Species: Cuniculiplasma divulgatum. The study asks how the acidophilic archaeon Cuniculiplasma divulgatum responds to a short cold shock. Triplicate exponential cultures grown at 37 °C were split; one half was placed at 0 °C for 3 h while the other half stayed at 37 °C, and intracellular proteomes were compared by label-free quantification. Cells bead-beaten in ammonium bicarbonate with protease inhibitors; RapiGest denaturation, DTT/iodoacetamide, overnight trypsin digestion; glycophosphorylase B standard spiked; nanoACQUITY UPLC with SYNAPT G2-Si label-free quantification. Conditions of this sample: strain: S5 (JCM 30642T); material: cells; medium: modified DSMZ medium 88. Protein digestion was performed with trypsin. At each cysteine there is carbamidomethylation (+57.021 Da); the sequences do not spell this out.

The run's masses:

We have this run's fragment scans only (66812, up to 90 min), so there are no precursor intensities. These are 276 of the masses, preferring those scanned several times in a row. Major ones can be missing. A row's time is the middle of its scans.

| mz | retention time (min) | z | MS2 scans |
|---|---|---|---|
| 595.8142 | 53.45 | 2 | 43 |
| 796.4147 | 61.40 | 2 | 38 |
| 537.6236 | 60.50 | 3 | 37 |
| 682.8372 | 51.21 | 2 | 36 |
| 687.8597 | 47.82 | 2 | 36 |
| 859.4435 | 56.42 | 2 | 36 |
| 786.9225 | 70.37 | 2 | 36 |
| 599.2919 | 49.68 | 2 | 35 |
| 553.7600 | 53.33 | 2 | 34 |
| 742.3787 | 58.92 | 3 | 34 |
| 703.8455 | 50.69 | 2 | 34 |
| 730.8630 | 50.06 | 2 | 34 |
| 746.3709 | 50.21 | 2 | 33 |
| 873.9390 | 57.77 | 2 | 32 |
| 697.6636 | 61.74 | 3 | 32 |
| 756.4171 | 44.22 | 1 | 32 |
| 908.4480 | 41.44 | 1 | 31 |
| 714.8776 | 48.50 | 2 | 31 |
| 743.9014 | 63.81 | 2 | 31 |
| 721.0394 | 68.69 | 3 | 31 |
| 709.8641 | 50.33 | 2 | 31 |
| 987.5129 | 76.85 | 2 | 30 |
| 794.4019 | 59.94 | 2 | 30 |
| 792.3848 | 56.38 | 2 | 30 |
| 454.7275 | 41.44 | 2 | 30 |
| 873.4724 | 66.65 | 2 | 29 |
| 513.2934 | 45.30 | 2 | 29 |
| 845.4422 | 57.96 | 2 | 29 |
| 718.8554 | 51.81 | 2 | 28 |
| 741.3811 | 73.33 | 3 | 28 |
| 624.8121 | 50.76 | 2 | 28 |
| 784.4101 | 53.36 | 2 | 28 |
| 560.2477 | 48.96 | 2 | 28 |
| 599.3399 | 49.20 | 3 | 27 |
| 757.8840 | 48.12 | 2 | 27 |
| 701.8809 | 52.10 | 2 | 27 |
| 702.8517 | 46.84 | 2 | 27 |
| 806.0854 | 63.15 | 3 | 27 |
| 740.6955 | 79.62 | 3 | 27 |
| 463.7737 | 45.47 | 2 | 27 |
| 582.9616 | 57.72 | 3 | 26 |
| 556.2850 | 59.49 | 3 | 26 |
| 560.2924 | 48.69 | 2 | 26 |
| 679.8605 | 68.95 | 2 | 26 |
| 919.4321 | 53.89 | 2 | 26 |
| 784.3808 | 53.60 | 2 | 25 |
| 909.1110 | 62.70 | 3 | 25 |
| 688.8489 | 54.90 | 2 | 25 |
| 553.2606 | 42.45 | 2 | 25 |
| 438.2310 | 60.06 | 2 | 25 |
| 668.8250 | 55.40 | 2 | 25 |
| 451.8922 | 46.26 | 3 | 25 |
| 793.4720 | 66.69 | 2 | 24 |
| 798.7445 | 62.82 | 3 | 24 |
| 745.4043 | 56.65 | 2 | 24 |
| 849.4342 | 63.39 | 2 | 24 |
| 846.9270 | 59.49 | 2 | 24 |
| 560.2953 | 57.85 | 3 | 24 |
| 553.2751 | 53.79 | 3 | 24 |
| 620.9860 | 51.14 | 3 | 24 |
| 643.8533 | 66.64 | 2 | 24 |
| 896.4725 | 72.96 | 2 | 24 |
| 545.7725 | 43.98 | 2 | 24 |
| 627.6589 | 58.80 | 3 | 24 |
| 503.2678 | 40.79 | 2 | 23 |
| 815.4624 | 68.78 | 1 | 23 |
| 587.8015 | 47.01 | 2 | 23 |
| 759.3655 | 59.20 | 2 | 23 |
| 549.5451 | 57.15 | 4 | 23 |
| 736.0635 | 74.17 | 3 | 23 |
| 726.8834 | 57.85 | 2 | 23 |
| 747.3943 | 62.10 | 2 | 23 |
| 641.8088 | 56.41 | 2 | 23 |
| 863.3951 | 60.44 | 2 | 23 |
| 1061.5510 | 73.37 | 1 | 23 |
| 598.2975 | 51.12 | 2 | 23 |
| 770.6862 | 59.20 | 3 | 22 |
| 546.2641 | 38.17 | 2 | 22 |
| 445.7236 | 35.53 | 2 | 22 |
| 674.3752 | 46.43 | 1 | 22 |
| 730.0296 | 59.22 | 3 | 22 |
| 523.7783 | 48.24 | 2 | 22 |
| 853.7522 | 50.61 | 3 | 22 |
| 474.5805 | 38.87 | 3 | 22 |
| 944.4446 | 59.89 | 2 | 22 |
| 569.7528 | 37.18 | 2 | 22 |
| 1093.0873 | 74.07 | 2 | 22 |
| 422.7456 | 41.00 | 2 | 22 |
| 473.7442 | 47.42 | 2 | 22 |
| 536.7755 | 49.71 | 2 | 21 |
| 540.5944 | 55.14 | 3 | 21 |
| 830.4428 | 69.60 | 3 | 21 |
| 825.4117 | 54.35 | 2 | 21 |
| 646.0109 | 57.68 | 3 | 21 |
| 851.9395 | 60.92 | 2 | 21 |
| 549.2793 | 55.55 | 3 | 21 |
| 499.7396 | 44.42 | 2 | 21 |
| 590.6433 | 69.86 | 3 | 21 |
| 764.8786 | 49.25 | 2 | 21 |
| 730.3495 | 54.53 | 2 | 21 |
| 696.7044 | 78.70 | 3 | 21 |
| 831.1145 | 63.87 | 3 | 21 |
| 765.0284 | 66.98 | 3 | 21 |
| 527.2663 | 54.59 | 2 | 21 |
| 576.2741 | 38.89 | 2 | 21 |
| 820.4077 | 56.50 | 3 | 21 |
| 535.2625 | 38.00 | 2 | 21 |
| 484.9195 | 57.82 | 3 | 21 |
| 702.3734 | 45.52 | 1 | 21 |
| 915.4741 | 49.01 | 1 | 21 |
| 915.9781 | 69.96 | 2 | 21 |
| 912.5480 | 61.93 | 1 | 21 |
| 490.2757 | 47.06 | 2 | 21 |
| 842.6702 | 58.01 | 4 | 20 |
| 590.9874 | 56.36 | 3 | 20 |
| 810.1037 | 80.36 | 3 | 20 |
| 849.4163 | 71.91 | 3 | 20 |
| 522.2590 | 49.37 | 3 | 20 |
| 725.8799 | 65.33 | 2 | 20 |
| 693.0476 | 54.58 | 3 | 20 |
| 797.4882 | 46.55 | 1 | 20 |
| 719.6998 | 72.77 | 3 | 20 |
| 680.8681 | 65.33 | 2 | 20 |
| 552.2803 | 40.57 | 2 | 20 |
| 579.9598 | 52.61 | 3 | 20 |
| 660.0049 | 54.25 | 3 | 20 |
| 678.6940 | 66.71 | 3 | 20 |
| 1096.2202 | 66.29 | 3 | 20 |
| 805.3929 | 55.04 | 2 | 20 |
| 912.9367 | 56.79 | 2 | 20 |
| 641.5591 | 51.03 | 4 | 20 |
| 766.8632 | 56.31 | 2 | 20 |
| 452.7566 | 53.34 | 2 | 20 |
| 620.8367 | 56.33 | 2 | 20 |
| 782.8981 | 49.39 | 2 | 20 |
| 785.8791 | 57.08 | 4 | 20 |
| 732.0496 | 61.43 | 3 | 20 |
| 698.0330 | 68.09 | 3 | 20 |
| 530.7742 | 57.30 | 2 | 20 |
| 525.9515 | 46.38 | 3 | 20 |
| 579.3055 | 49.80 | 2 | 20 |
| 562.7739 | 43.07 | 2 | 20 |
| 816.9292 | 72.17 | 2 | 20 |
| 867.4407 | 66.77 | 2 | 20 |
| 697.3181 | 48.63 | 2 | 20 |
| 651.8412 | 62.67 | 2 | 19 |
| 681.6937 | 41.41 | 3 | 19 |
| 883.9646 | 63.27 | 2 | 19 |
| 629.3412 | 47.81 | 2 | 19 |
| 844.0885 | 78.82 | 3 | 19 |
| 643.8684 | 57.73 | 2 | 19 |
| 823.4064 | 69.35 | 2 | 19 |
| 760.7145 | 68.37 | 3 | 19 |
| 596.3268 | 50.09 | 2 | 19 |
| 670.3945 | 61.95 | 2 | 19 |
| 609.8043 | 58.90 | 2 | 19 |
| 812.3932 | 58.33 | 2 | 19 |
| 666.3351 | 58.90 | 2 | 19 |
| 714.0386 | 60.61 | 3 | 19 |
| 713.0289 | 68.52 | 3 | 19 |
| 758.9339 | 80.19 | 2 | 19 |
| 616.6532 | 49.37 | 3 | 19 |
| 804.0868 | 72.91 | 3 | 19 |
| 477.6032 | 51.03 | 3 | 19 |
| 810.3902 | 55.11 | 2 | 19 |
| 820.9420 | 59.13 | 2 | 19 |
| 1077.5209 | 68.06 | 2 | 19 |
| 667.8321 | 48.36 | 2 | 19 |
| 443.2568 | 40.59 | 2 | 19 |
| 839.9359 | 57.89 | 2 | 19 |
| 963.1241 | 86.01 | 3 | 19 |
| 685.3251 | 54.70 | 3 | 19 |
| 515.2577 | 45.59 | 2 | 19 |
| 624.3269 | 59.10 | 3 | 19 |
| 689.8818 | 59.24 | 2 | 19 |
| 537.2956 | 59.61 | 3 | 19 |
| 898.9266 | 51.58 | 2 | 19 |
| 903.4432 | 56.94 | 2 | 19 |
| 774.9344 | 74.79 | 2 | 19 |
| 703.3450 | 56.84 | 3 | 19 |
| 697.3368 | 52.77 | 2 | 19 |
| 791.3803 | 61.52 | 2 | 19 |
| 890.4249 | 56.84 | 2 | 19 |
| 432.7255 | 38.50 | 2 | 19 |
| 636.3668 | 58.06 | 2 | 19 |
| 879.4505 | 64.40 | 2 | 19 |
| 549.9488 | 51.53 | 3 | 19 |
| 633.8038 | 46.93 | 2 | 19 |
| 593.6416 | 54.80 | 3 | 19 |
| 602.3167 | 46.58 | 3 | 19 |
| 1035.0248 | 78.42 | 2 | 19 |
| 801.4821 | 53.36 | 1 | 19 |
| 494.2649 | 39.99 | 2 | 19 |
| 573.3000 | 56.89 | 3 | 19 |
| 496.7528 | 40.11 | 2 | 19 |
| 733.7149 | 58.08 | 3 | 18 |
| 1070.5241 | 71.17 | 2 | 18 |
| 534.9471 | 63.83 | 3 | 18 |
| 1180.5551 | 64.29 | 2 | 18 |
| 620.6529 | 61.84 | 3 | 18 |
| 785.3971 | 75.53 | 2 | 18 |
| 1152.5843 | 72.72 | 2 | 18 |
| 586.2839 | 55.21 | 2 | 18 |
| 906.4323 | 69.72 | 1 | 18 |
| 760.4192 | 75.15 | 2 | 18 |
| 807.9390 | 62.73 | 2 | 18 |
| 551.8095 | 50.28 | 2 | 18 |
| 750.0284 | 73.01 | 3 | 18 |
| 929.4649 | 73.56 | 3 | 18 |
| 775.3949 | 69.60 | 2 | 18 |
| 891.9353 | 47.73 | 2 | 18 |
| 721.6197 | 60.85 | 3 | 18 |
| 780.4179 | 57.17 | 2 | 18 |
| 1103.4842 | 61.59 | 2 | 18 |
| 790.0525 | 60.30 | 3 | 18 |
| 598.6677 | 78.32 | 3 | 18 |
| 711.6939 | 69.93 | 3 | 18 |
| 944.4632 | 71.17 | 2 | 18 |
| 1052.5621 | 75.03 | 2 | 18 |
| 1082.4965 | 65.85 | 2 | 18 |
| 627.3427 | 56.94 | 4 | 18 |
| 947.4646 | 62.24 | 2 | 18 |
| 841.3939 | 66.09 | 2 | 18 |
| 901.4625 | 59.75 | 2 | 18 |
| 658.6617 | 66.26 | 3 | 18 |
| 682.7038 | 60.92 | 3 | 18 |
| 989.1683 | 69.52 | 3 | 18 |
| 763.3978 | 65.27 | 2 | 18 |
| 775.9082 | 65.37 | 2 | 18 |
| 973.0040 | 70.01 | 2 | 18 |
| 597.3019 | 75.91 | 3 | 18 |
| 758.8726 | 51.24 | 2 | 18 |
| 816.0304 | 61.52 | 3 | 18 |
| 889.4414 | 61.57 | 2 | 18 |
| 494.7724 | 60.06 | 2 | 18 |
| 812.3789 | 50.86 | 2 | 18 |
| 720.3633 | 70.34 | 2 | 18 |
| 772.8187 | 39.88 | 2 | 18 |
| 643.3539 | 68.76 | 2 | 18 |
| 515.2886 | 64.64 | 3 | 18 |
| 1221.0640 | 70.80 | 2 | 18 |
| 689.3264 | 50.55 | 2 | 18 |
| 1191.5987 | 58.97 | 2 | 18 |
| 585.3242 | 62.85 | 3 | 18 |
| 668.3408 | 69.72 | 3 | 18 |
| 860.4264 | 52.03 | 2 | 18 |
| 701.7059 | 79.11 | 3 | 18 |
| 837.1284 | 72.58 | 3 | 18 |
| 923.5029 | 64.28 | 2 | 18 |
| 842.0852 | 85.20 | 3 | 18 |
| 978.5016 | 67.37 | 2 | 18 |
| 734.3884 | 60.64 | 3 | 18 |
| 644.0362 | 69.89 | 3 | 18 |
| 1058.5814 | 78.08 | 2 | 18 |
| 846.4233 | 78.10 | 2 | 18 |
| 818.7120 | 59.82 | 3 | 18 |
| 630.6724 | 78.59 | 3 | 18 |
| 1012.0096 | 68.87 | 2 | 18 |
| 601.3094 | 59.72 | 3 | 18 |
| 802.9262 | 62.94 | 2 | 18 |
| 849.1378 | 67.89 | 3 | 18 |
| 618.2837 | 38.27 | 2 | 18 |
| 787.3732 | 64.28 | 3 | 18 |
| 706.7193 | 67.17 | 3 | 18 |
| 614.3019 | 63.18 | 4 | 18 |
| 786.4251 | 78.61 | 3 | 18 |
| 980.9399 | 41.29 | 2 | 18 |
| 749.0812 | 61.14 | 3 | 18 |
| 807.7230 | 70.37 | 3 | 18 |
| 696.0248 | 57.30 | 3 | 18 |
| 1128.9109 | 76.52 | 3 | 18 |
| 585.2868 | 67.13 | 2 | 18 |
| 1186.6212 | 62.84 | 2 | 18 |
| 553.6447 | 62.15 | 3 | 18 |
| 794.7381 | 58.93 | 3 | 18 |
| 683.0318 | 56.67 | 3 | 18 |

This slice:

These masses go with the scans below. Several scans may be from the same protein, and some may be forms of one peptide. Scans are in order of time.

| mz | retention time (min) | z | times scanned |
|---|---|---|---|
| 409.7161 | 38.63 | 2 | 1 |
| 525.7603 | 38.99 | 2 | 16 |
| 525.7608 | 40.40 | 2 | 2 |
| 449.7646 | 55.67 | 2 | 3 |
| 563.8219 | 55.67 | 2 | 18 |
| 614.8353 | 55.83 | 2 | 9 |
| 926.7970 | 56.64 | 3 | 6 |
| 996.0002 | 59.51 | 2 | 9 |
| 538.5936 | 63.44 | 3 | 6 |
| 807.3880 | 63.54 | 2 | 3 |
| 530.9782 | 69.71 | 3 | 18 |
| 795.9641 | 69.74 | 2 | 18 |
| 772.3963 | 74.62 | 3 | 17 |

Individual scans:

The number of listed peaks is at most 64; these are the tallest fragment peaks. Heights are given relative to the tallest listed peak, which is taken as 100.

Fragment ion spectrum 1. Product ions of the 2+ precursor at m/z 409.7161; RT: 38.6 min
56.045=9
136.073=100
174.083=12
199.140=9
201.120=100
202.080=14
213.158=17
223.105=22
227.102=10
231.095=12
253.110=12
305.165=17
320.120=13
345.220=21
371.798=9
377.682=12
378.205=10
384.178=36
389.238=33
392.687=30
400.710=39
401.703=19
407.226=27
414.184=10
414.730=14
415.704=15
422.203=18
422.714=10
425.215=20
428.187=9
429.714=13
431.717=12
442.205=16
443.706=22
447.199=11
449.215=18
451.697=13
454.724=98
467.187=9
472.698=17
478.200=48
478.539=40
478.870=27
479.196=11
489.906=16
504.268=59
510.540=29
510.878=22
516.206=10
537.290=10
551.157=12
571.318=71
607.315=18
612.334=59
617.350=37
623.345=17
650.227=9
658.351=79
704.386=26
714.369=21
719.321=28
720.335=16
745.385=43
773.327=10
Annotated peaks:
389.238 → y3+
504.268 → y4+
617.350 → y5+
704.386 → y6+
202.080 → b2+
400.710 → precursor-H2O++
Candidates:
#1 NSLDIEK	90%
Protein: Phosphoheptose isomerase (CPM_1016, A0A1N5UKZ6)

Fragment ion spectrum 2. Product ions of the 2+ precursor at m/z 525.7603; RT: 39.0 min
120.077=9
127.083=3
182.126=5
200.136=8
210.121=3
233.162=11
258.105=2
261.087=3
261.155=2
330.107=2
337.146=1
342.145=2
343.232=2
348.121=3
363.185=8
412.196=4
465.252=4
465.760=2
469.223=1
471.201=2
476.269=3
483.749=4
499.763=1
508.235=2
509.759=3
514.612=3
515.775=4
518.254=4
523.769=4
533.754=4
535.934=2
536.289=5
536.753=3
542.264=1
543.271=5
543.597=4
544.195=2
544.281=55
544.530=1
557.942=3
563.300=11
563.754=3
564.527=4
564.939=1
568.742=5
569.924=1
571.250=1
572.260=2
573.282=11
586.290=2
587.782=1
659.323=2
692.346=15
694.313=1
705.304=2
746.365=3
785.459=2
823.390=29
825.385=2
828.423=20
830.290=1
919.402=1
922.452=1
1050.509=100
Annotated peaks:
363.185 → y3+
476.269 → y4+
563.300 → y5+
692.346 → y6+
823.390 → y7+
412.196 → y7++
922.452 → y8+
210.121 → b2-H2O+
342.145 → b3-NH3+
200.136 → a2+
1050.509 → precursor+
348.121 → MES internal
Candidates:
#1 QVMESLSEK	99%
Protein: 30S ribosomal protein S19e (CPM_1896, A0A1N5WU47)

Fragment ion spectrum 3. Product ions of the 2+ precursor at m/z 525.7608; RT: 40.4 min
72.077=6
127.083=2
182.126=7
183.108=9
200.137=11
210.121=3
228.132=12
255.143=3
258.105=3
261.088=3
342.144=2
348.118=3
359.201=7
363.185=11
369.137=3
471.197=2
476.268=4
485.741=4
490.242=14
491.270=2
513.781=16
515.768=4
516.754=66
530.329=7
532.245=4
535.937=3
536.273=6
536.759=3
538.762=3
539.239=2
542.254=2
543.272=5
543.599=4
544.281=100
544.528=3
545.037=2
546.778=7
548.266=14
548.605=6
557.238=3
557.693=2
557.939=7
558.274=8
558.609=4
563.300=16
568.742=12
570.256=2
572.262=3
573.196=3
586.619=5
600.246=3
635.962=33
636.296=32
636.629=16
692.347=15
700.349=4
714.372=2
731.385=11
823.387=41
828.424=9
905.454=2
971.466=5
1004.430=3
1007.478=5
The same precursor as scan 2. Shared peaks include scan 2's y3+, y4+, y5+, y6+ and y7+.
Annotated peaks:
363.185 → y3+
476.268 → y4+
563.300 → y5+
692.347 → y6+
823.387 → y7+
228.132 → b2+
210.121 → b2-H2O+
342.144 → b3-NH3+
557.238 → b5-H2O+
200.137 → a2+
516.754 → precursor-H2O++
348.118 → MES internal
Candidates:
#1 QVMESLSEK	99%
Protein: 30S ribosomal protein S19e (CPM_1896, A0A1N5WU47)

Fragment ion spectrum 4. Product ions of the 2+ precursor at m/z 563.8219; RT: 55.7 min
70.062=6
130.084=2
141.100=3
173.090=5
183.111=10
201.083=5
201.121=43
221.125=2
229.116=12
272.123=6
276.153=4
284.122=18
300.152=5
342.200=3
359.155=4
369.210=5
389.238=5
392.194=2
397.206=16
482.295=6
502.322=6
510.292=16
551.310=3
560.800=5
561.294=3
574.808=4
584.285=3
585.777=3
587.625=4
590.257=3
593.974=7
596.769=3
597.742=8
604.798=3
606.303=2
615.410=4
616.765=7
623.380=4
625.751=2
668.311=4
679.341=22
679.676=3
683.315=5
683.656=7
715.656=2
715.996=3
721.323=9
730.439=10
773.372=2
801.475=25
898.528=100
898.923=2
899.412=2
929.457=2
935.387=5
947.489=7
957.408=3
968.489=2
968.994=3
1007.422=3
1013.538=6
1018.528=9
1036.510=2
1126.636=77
Annotated peaks:
276.153 → y2+
389.238 → y3+
502.322 → y4+
615.410 → y5+
730.439 → y6+
801.475 → y7+
898.528 → y8+
229.116 → b2+
397.206 → b4+
130.084 → y1-NH3+
201.121 → a2+
369.210 → a4+
1126.636 → precursor+
284.122 → PAD internal
300.152 → ADL internal
342.200 → DLL internal
510.292 → PADLL internal
Candidates:
#1 EVPADLLIEK	99%
Protein: 30S ribosomal protein S19e (CPM_1896, A0A1N5WU47)

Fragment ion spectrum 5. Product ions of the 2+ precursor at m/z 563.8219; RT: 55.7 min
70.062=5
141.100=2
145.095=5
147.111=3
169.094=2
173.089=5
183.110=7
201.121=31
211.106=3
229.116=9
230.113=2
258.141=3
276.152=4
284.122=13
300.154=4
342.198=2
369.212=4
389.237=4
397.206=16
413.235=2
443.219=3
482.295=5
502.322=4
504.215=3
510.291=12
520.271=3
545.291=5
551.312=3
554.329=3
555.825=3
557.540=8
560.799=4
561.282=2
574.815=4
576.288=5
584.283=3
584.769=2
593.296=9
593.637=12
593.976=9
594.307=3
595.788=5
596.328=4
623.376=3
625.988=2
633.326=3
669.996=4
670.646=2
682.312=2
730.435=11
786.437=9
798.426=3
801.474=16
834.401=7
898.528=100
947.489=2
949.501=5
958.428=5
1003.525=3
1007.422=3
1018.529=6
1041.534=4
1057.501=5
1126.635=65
Same precursor as scan 4 and at about the same time. Recurring here: that scan's b2+, b4+, y2+, y3+, y4+, y6+, y7+ and y8+.
Annotated peaks:
147.111 → y1+
276.152 → y2+
389.237 → y3+
502.322 → y4+
730.435 → y6+
801.474 → y7+
898.528 → y8+
229.116 → b2+
397.206 → b4+
258.141 → y2-H2O+
211.106 → b2-H2O+
201.121 → a2+
369.212 → a4+
1126.635 → precursor+
284.122 → PAD internal
300.154 → ADL internal
342.198 → DLL internal
413.235 → ADLL internal
510.291 → PADLL internal
623.376 → PADLLI internal
Candidates:
#1 EVPADLLIEK	99%
Protein: 30S ribosomal protein S19e (CPM_1896, A0A1N5WU47)

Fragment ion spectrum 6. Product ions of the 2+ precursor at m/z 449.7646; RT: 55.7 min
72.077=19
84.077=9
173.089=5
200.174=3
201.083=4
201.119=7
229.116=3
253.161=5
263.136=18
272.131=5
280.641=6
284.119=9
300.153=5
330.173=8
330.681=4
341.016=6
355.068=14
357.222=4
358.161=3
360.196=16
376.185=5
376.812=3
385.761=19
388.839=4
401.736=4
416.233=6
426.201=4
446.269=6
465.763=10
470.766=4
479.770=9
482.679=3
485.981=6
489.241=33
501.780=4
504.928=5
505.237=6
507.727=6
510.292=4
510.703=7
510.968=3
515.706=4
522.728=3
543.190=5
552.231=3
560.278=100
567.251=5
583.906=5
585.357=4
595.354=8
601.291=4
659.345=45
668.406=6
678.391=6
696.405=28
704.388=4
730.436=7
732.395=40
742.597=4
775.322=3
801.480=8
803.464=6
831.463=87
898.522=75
Annotated peaks:
730.436 → y6+
801.480 → y7+
284.119 → b3+
510.292 → b5+
898.522 → precursor+
Candidates:
#1 PADLLIEK	45%
#2 other	55%
Protein: 30S ribosomal protein S19e (CPM_1896, A0A1N5WU47), if the peptide is right

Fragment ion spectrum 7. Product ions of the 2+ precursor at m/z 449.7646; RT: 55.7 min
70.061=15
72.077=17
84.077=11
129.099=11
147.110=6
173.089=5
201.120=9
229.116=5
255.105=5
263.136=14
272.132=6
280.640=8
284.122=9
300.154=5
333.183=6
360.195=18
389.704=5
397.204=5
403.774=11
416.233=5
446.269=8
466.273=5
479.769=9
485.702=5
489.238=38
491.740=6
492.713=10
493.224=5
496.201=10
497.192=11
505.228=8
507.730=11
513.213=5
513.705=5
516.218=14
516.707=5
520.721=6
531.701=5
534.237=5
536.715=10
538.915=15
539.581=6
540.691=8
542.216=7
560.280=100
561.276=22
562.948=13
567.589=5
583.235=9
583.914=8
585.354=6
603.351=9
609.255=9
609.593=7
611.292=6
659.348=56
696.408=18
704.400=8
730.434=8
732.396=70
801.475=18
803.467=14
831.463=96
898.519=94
Against scan 5, the neutral mass is about 228.11 Da lighter. The peaks in common include scan 5's y1+, y6+ and y7+.
Annotated peaks:
147.110 → y1+
730.434 → y6+
801.475 → y7+
284.122 → b3+
397.204 → b4+
898.519 → precursor+
Candidates:
#1 PADLLIEK	65%
#2 other	35%
Protein: 30S ribosomal protein S19e (CPM_1896, A0A1N5WU47), if the peptide is right

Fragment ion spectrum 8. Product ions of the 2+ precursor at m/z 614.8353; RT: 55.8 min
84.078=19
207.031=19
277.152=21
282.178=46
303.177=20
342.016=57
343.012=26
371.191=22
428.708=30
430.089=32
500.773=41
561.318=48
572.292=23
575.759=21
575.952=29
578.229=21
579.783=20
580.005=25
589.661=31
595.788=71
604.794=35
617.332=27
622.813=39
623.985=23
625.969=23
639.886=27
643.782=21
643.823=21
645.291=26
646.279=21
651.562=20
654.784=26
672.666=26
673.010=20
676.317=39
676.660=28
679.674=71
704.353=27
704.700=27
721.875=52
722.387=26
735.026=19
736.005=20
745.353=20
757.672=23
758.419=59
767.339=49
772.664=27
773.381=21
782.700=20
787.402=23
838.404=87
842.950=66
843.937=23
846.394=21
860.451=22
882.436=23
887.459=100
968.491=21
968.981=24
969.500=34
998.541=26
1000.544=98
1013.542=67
Annotated peaks:
758.419 → y6+
887.459 → y7+
1000.544 → y8+
500.773 → y8++
371.191 → y6-NH3++
Candidates:
#1 DILEENNLIR	90%
Protein: Phosphoheptose isomerase (CPM_1016, A0A1N5UKZ6)

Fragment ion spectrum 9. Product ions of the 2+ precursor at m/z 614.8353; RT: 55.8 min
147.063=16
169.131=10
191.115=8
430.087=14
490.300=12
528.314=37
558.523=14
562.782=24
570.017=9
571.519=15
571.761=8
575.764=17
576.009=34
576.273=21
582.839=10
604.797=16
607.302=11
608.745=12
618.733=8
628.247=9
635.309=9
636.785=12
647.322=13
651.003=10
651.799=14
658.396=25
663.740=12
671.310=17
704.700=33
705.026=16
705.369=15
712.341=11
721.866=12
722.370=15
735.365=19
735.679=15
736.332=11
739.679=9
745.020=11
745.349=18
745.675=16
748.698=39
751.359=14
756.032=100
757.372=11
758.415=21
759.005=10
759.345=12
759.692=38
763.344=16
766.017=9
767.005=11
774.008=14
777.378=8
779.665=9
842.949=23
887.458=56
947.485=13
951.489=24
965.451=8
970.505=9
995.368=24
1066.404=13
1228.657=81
Annotated peaks:
758.415 → y6+
887.458 → y7+
1228.657 → precursor+
Candidates:
#1 DILEENNLIR	60%
#2 other	40%
Protein: Phosphoheptose isomerase (CPM_1016, A0A1N5UKZ6), if the peptide is right

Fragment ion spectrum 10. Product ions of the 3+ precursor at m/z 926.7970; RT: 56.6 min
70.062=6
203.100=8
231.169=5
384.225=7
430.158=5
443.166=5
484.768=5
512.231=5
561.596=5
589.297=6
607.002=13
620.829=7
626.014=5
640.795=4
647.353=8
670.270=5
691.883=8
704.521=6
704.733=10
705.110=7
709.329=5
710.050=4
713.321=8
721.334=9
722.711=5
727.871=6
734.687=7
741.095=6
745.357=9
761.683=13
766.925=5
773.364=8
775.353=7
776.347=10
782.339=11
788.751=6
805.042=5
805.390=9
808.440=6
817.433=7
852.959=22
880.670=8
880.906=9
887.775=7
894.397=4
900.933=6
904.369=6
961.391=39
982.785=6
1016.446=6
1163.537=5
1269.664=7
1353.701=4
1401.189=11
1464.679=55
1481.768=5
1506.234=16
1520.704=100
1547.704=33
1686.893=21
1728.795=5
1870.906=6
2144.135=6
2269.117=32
Annotated peaks:
512.231 → y4+
904.369 → y7+
961.391 → y8+
766.925 → b15++
817.433 → b16++
852.959 → b17++
1163.537 → y22-NH3++
808.440 → b16-H2O++
1686.893 → b17-H2O+
Candidates:
#1 KPLPAMILHGNSSSVTAIGNDYSYDK	60%
#2 other	40%
Protein: Phosphoheptose isomerase (CPM_1016, A0A1N5UKZ6), if the peptide is right

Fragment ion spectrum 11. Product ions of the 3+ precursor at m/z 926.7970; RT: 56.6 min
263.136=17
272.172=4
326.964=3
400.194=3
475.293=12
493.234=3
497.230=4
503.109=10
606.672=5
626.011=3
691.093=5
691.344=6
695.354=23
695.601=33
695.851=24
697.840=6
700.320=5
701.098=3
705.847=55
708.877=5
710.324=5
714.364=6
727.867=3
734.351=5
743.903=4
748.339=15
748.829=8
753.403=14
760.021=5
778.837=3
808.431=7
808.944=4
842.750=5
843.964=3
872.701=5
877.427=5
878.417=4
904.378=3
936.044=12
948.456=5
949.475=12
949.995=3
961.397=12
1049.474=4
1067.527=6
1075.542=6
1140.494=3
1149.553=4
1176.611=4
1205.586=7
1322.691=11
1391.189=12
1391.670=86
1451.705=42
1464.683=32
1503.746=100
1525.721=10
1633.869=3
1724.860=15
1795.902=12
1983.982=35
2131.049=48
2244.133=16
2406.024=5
Annotated peaks:
904.378 → y7+
961.397 → y8+
1633.869 → b16+
708.877 → b14-NH3++
808.431 → b16-H2O++
843.964 → b17-H2O++
Candidates:
#1 KPLPAMILHGNSSSVTAIGNDYSYDK	60%
#2 other	40%
Protein: Phosphoheptose isomerase (CPM_1016, A0A1N5UKZ6), if the peptide is right

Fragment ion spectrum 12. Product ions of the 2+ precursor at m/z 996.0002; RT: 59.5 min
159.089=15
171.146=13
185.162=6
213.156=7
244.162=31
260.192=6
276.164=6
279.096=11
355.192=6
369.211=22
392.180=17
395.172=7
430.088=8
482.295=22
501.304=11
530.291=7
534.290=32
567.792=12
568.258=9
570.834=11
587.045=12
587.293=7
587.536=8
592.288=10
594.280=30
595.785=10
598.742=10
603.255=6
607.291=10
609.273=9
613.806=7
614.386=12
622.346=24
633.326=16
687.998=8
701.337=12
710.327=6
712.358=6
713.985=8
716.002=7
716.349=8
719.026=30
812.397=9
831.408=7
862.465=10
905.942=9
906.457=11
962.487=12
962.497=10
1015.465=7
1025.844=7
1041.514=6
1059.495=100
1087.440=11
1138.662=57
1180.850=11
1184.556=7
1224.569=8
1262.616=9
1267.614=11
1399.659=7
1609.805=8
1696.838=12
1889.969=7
Annotated peaks:
260.192 → y2+
862.465 → y7+
Candidates:
#1 ISQVEEDIQSNDYIPIK	60%
#2 other	40%
Protein: Glycosyl hydrolase family 15 (CPM_0471, A0A1R4A5W7), if the peptide is right

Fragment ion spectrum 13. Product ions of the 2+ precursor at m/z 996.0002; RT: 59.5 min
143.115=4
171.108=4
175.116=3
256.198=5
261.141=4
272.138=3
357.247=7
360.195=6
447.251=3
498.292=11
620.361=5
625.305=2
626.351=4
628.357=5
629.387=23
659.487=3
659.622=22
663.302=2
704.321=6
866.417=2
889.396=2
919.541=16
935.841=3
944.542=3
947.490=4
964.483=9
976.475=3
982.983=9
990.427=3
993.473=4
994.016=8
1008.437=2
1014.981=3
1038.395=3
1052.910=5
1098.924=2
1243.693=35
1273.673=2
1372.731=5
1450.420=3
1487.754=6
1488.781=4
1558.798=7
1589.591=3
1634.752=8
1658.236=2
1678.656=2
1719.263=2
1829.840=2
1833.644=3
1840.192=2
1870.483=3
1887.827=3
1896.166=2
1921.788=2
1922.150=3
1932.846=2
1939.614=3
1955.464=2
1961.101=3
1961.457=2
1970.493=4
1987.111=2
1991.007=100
Annotated peaks:
357.247 → y3+
1634.752 → b14+
1991.007 → precursor+
Candidates:
#1 ISQVEEDIQSNDYIPIK	60%
#2 other	40%
Protein: Glycosyl hydrolase family 15 (CPM_0471, A0A1R4A5W7), if the peptide is right

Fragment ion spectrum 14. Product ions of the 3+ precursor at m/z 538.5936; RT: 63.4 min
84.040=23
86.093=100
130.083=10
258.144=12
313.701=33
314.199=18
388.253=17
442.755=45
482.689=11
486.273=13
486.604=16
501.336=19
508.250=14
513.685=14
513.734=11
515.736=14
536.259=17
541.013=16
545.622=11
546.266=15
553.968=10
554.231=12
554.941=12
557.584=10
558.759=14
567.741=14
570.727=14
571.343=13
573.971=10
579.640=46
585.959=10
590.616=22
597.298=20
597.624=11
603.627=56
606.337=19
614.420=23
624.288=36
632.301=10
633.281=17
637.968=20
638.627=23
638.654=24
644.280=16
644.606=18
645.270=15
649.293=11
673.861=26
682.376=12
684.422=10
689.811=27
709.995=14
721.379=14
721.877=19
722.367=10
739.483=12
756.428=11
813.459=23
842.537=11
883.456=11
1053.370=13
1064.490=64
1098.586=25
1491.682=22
Annotated peaks:
571.343 → y4+
684.422 → y5+
1098.586 → y9+
606.337 → y10++
721.379 → y12++
721.877 → y12++ M+1
Candidates:
#1 GDDDLGGYHLIWPR	90%
Protein: Glycosyl hydrolase family 15 (CPM_0471, A0A1R4A5W7)

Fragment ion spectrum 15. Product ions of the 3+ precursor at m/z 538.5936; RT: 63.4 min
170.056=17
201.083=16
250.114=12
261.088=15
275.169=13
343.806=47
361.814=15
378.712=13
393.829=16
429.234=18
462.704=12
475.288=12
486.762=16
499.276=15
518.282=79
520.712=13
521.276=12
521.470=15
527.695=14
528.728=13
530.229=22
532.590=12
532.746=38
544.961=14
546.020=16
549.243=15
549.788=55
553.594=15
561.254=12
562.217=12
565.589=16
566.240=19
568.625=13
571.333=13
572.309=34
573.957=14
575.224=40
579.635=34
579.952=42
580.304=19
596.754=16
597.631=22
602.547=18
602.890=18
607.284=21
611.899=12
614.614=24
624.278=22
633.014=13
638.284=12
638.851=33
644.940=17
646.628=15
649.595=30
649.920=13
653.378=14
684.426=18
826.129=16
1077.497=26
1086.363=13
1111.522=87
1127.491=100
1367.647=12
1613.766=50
Annotated peaks:
571.333 → y4+
684.426 → y5+
521.276 → y8++
549.788 → y9++
532.590 → precursor-H2O+++
1613.766 → precursor+
Candidates:
#1 GDDDLGGYHLIWPR	90%
Protein: Glycosyl hydrolase family 15 (CPM_0471, A0A1R4A5W7)

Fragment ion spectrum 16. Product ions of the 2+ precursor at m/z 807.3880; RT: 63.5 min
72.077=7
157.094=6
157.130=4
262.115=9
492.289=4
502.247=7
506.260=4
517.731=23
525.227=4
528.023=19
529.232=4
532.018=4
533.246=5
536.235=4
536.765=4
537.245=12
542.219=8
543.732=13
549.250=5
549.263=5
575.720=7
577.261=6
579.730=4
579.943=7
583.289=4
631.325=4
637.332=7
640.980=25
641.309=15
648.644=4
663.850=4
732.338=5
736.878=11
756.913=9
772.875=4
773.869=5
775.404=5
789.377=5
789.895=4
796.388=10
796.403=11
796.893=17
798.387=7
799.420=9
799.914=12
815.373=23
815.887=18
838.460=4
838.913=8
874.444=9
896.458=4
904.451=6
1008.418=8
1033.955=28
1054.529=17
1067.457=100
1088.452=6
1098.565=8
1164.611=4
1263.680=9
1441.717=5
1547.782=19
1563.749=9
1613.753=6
Annotated peaks:
1098.565 → y9+
663.850 → y11++
1441.717 → y12+
798.387 → precursor-H2O++
Candidates:
#1 GDDDLGGYHLIWPR	60%
#2 other	40%
Protein: Glycosyl hydrolase family 15 (CPM_0471, A0A1R4A5W7), if the peptide is right

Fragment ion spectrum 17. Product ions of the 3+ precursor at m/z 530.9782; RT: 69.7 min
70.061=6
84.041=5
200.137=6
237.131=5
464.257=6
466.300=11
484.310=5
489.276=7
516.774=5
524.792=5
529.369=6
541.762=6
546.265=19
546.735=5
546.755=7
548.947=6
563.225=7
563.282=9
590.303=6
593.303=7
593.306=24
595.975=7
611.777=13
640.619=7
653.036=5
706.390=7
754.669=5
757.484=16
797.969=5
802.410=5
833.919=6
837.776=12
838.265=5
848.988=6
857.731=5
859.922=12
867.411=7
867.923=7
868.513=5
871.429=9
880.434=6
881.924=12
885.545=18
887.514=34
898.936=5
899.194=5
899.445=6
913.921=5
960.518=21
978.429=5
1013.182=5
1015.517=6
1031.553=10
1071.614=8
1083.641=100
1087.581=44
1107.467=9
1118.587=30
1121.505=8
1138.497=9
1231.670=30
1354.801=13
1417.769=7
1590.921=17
Annotated peaks:
529.369 → y5+
757.484 → y7+
885.545 → y8+
1354.801 → y12+
237.131 → b2+
464.257 → b4+
593.303 → b5+
706.390 → b6+
868.513 → y8-NH3+
1590.921 → precursor+
Candidates:
#1 HVLNELQDLGLLVK	90%
Protein: 30S ribosomal protein S19e (CPM_1896, A0A1N5WU47)

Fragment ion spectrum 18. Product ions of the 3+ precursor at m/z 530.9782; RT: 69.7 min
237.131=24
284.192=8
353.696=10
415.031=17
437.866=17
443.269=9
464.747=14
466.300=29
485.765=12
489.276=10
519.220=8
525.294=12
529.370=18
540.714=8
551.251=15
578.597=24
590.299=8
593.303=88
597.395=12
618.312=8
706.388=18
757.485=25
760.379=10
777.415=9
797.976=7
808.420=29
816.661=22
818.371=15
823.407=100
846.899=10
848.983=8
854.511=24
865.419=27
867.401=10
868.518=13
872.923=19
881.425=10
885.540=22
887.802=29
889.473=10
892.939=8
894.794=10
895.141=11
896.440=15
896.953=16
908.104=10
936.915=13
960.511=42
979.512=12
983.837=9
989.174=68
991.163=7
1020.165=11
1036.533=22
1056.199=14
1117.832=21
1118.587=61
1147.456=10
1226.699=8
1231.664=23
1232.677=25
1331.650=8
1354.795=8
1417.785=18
Same precursor as scan 17 and at about the same time. Recurring here: scan 17's b2+, b5+, b6+, y5+, y7+, y8+ and y12+.
Annotated peaks:
529.370 → y5+
757.485 → y7+
885.540 → y8+
443.269 → y8++
1354.795 → y12+
237.131 → b2+
593.303 → b5+
706.388 → b6+
353.696 → b6++
1232.677 → b11+
868.518 → y8-NH3+
525.294 → precursor-NH3+++
Candidates:
#1 HVLNELQDLGLLVK	90%
Protein: 30S ribosomal protein S19e (CPM_1896, A0A1N5WU47)

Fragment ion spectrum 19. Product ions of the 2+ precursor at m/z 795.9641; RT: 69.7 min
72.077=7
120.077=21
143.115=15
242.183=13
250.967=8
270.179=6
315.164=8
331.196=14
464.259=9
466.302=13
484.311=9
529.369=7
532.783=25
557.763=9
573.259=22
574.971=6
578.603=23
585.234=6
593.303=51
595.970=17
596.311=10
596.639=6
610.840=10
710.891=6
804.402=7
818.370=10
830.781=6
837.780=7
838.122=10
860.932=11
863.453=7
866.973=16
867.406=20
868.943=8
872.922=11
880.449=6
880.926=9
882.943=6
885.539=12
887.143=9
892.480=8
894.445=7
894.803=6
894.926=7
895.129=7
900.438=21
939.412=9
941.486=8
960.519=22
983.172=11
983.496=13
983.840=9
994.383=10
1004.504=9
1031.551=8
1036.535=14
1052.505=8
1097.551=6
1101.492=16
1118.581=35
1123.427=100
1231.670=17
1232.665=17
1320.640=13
The same neutral mass as scan 17, at another charge and at about the same time. The peaks in common include scan 17's b4+, b5+, y5+ and y8+.
Annotated peaks:
529.369 → y5+
885.539 → y8+
464.259 → b4+
593.303 → b5+
1232.665 → b11+
Candidates:
#1 HVLNELQDLGLLVK	90%
Protein: 30S ribosomal protein S19e (CPM_1896, A0A1N5WU47)

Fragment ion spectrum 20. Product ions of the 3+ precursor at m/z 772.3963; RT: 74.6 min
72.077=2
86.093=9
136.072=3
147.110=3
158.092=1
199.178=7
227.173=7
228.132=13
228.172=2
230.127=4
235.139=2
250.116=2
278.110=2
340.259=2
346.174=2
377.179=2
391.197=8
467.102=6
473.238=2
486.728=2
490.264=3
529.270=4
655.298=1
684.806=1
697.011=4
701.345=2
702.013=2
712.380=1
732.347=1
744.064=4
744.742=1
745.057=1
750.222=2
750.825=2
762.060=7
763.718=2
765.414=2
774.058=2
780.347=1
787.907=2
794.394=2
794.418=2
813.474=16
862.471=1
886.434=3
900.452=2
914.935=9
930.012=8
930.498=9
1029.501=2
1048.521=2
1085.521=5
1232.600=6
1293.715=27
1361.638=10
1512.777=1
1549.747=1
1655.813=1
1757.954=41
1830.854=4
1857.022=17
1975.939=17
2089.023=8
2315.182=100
Annotated peaks:
862.471 → y8+
886.434 → y18++
914.935 → y19++
1975.939 → y20+
2089.023 → y21+
697.011 → y21+++
227.173 → b2+
340.259 → b3+
158.092 → y1-NH3+
1549.747 → b16-NH3+
199.178 → a2+
2315.182 → precursor+
Candidates:
#1 LIIFGN(+0.98)GGSAADAQHIAAEFVGR	40%
#2 LIIFGNGGSAADAQ(+0.98)HIAAEFVGR	15%
#3 other	45%
Same sequence; the site is what is uncertain.
Protein: Phosphoheptose isomerase (CPM_1016, A0A1N5UKZ6), if the peptide is right

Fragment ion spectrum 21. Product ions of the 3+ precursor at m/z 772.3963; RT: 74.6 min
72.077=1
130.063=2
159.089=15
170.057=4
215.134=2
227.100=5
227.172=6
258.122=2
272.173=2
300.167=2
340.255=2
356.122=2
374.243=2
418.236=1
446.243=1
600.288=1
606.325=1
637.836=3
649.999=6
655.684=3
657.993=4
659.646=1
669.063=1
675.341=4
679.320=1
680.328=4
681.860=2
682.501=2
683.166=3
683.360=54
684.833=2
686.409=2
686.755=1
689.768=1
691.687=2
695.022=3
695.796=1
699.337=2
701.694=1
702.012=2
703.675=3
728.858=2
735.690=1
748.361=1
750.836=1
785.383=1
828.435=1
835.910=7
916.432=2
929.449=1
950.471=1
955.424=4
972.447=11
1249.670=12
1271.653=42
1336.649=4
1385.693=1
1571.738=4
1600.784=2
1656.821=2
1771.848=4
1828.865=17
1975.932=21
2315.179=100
Annotated peaks:
1385.693 → y13+
728.858 → y14++
1600.784 → y16+
1771.848 → y18+
1828.865 → y19+
1975.932 → y20+
227.172 → b2+
340.255 → b3+
684.833 → y13-NH3++
2315.179 → precursor+
Candidates:
#1 LIIFGNGGSAADAQ(+0.98)HIAAEFVGR	35%
#2 LIIFGN(+0.98)GGSAADAQHIAAEFVGR	5%
#3 other	60%
Same sequence; the site is what is uncertain.
Protein: Phosphoheptose isomerase (CPM_1016, A0A1N5UKZ6), if the peptide is right

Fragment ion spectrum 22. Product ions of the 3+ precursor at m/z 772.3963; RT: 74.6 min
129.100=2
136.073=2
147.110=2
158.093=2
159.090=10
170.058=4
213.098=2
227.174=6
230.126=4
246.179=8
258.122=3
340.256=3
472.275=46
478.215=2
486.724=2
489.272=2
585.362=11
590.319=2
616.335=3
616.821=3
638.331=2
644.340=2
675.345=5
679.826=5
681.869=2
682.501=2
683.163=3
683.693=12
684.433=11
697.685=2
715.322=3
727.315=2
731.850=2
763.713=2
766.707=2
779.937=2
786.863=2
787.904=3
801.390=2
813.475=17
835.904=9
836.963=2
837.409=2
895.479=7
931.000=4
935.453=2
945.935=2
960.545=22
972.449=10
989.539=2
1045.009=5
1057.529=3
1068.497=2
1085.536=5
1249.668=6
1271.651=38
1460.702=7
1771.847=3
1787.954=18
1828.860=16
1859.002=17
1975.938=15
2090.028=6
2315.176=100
Annotated peaks: none
Candidates: no reliable match

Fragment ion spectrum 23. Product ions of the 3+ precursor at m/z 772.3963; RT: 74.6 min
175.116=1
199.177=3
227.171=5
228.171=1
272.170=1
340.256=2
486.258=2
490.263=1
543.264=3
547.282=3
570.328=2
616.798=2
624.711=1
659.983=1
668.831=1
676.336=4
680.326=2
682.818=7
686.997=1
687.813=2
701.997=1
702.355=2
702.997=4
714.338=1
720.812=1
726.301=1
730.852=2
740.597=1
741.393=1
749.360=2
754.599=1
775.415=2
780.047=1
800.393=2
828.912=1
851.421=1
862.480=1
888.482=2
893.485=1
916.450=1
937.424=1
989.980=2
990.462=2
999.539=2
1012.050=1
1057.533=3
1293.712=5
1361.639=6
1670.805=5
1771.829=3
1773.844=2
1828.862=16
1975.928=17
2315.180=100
Annotated peaks:
175.116 → y1+
862.480 → y8+
999.539 → y9+
800.393 → y16++
828.912 → y17++
1771.829 → y18+
1828.862 → y19+
1975.928 → y20+
227.171 → b2+
340.256 → b3+
199.177 → a2+
2315.180 → precursor+
Candidates:
#1 LIIFGN(+0.98)GGSAADAQHIAAEFVGR	90%
Protein: Phosphoheptose isomerase (CPM_1016, A0A1N5UKZ6)

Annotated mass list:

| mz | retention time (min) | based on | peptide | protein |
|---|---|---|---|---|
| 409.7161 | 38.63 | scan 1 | NSLDIEK | Phosphoheptose isomerase (A0A1N5UKZ6) |
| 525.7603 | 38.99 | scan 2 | QVMESLSEK | 30S ribosomal protein S19e (A0A1N5WU47) |
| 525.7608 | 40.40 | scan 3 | QVMESLSEK | 30S ribosomal protein S19e (A0A1N5WU47) |
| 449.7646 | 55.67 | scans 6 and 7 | PADLLIEK (uncertain) | 30S ribosomal protein S19e (A0A1N5WU47), if the peptide is right |
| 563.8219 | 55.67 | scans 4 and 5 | EVPADLLIEK | 30S ribosomal protein S19e (A0A1N5WU47) |
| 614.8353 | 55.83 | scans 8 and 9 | DILEENNLIR | Phosphoheptose isomerase (A0A1N5UKZ6) |
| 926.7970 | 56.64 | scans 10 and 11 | KPLPAMILHGNSSSVTAIGNDYSYDK (uncertain) | Phosphoheptose isomerase (A0A1N5UKZ6), if the peptide is right |
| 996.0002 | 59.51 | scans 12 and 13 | ISQVEEDIQSNDYIPIK (uncertain) | Glycosyl hydrolase family 15 (A0A1R4A5W7), if the peptide is right |
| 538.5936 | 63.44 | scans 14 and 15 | GDDDLGGYHLIWPR | Glycosyl hydrolase family 15 (A0A1R4A5W7) |
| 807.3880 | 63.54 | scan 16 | GDDDLGGYHLIWPR (uncertain) | Glycosyl hydrolase family 15 (A0A1R4A5W7), if the peptide is right |
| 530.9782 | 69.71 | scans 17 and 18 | HVLNELQDLGLLVK | 30S ribosomal protein S19e (A0A1N5WU47) |
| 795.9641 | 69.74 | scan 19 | HVLNELQDLGLLVK | 30S ribosomal protein S19e (A0A1N5WU47) |
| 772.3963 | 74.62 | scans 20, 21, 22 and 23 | LIIFGN(+0.98)GGSAADAQHIAAEFVGR | Phosphoheptose isomerase (A0A1N5UKZ6) |

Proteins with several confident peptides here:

- Scans 1, 8 and 23: 3 peptides of Phosphoheptose isomerase (CPM_1016, A0A1N5UKZ6). These scans cover residues 18-24, 42-64 and 150-159 of its 187 residues. Scans 9, 10, 11, 20 and 21 may belong here too.
- Scans 2, 3, 4, 5, 17, 18 and 19: 3 peptides of 30S ribosomal protein S19e (CPM_1896, A0A1N5WU47). These scans cover residues 6-15, 100-113 and 134-142 of its 150 residues. Scans 6 and 7 may belong here too.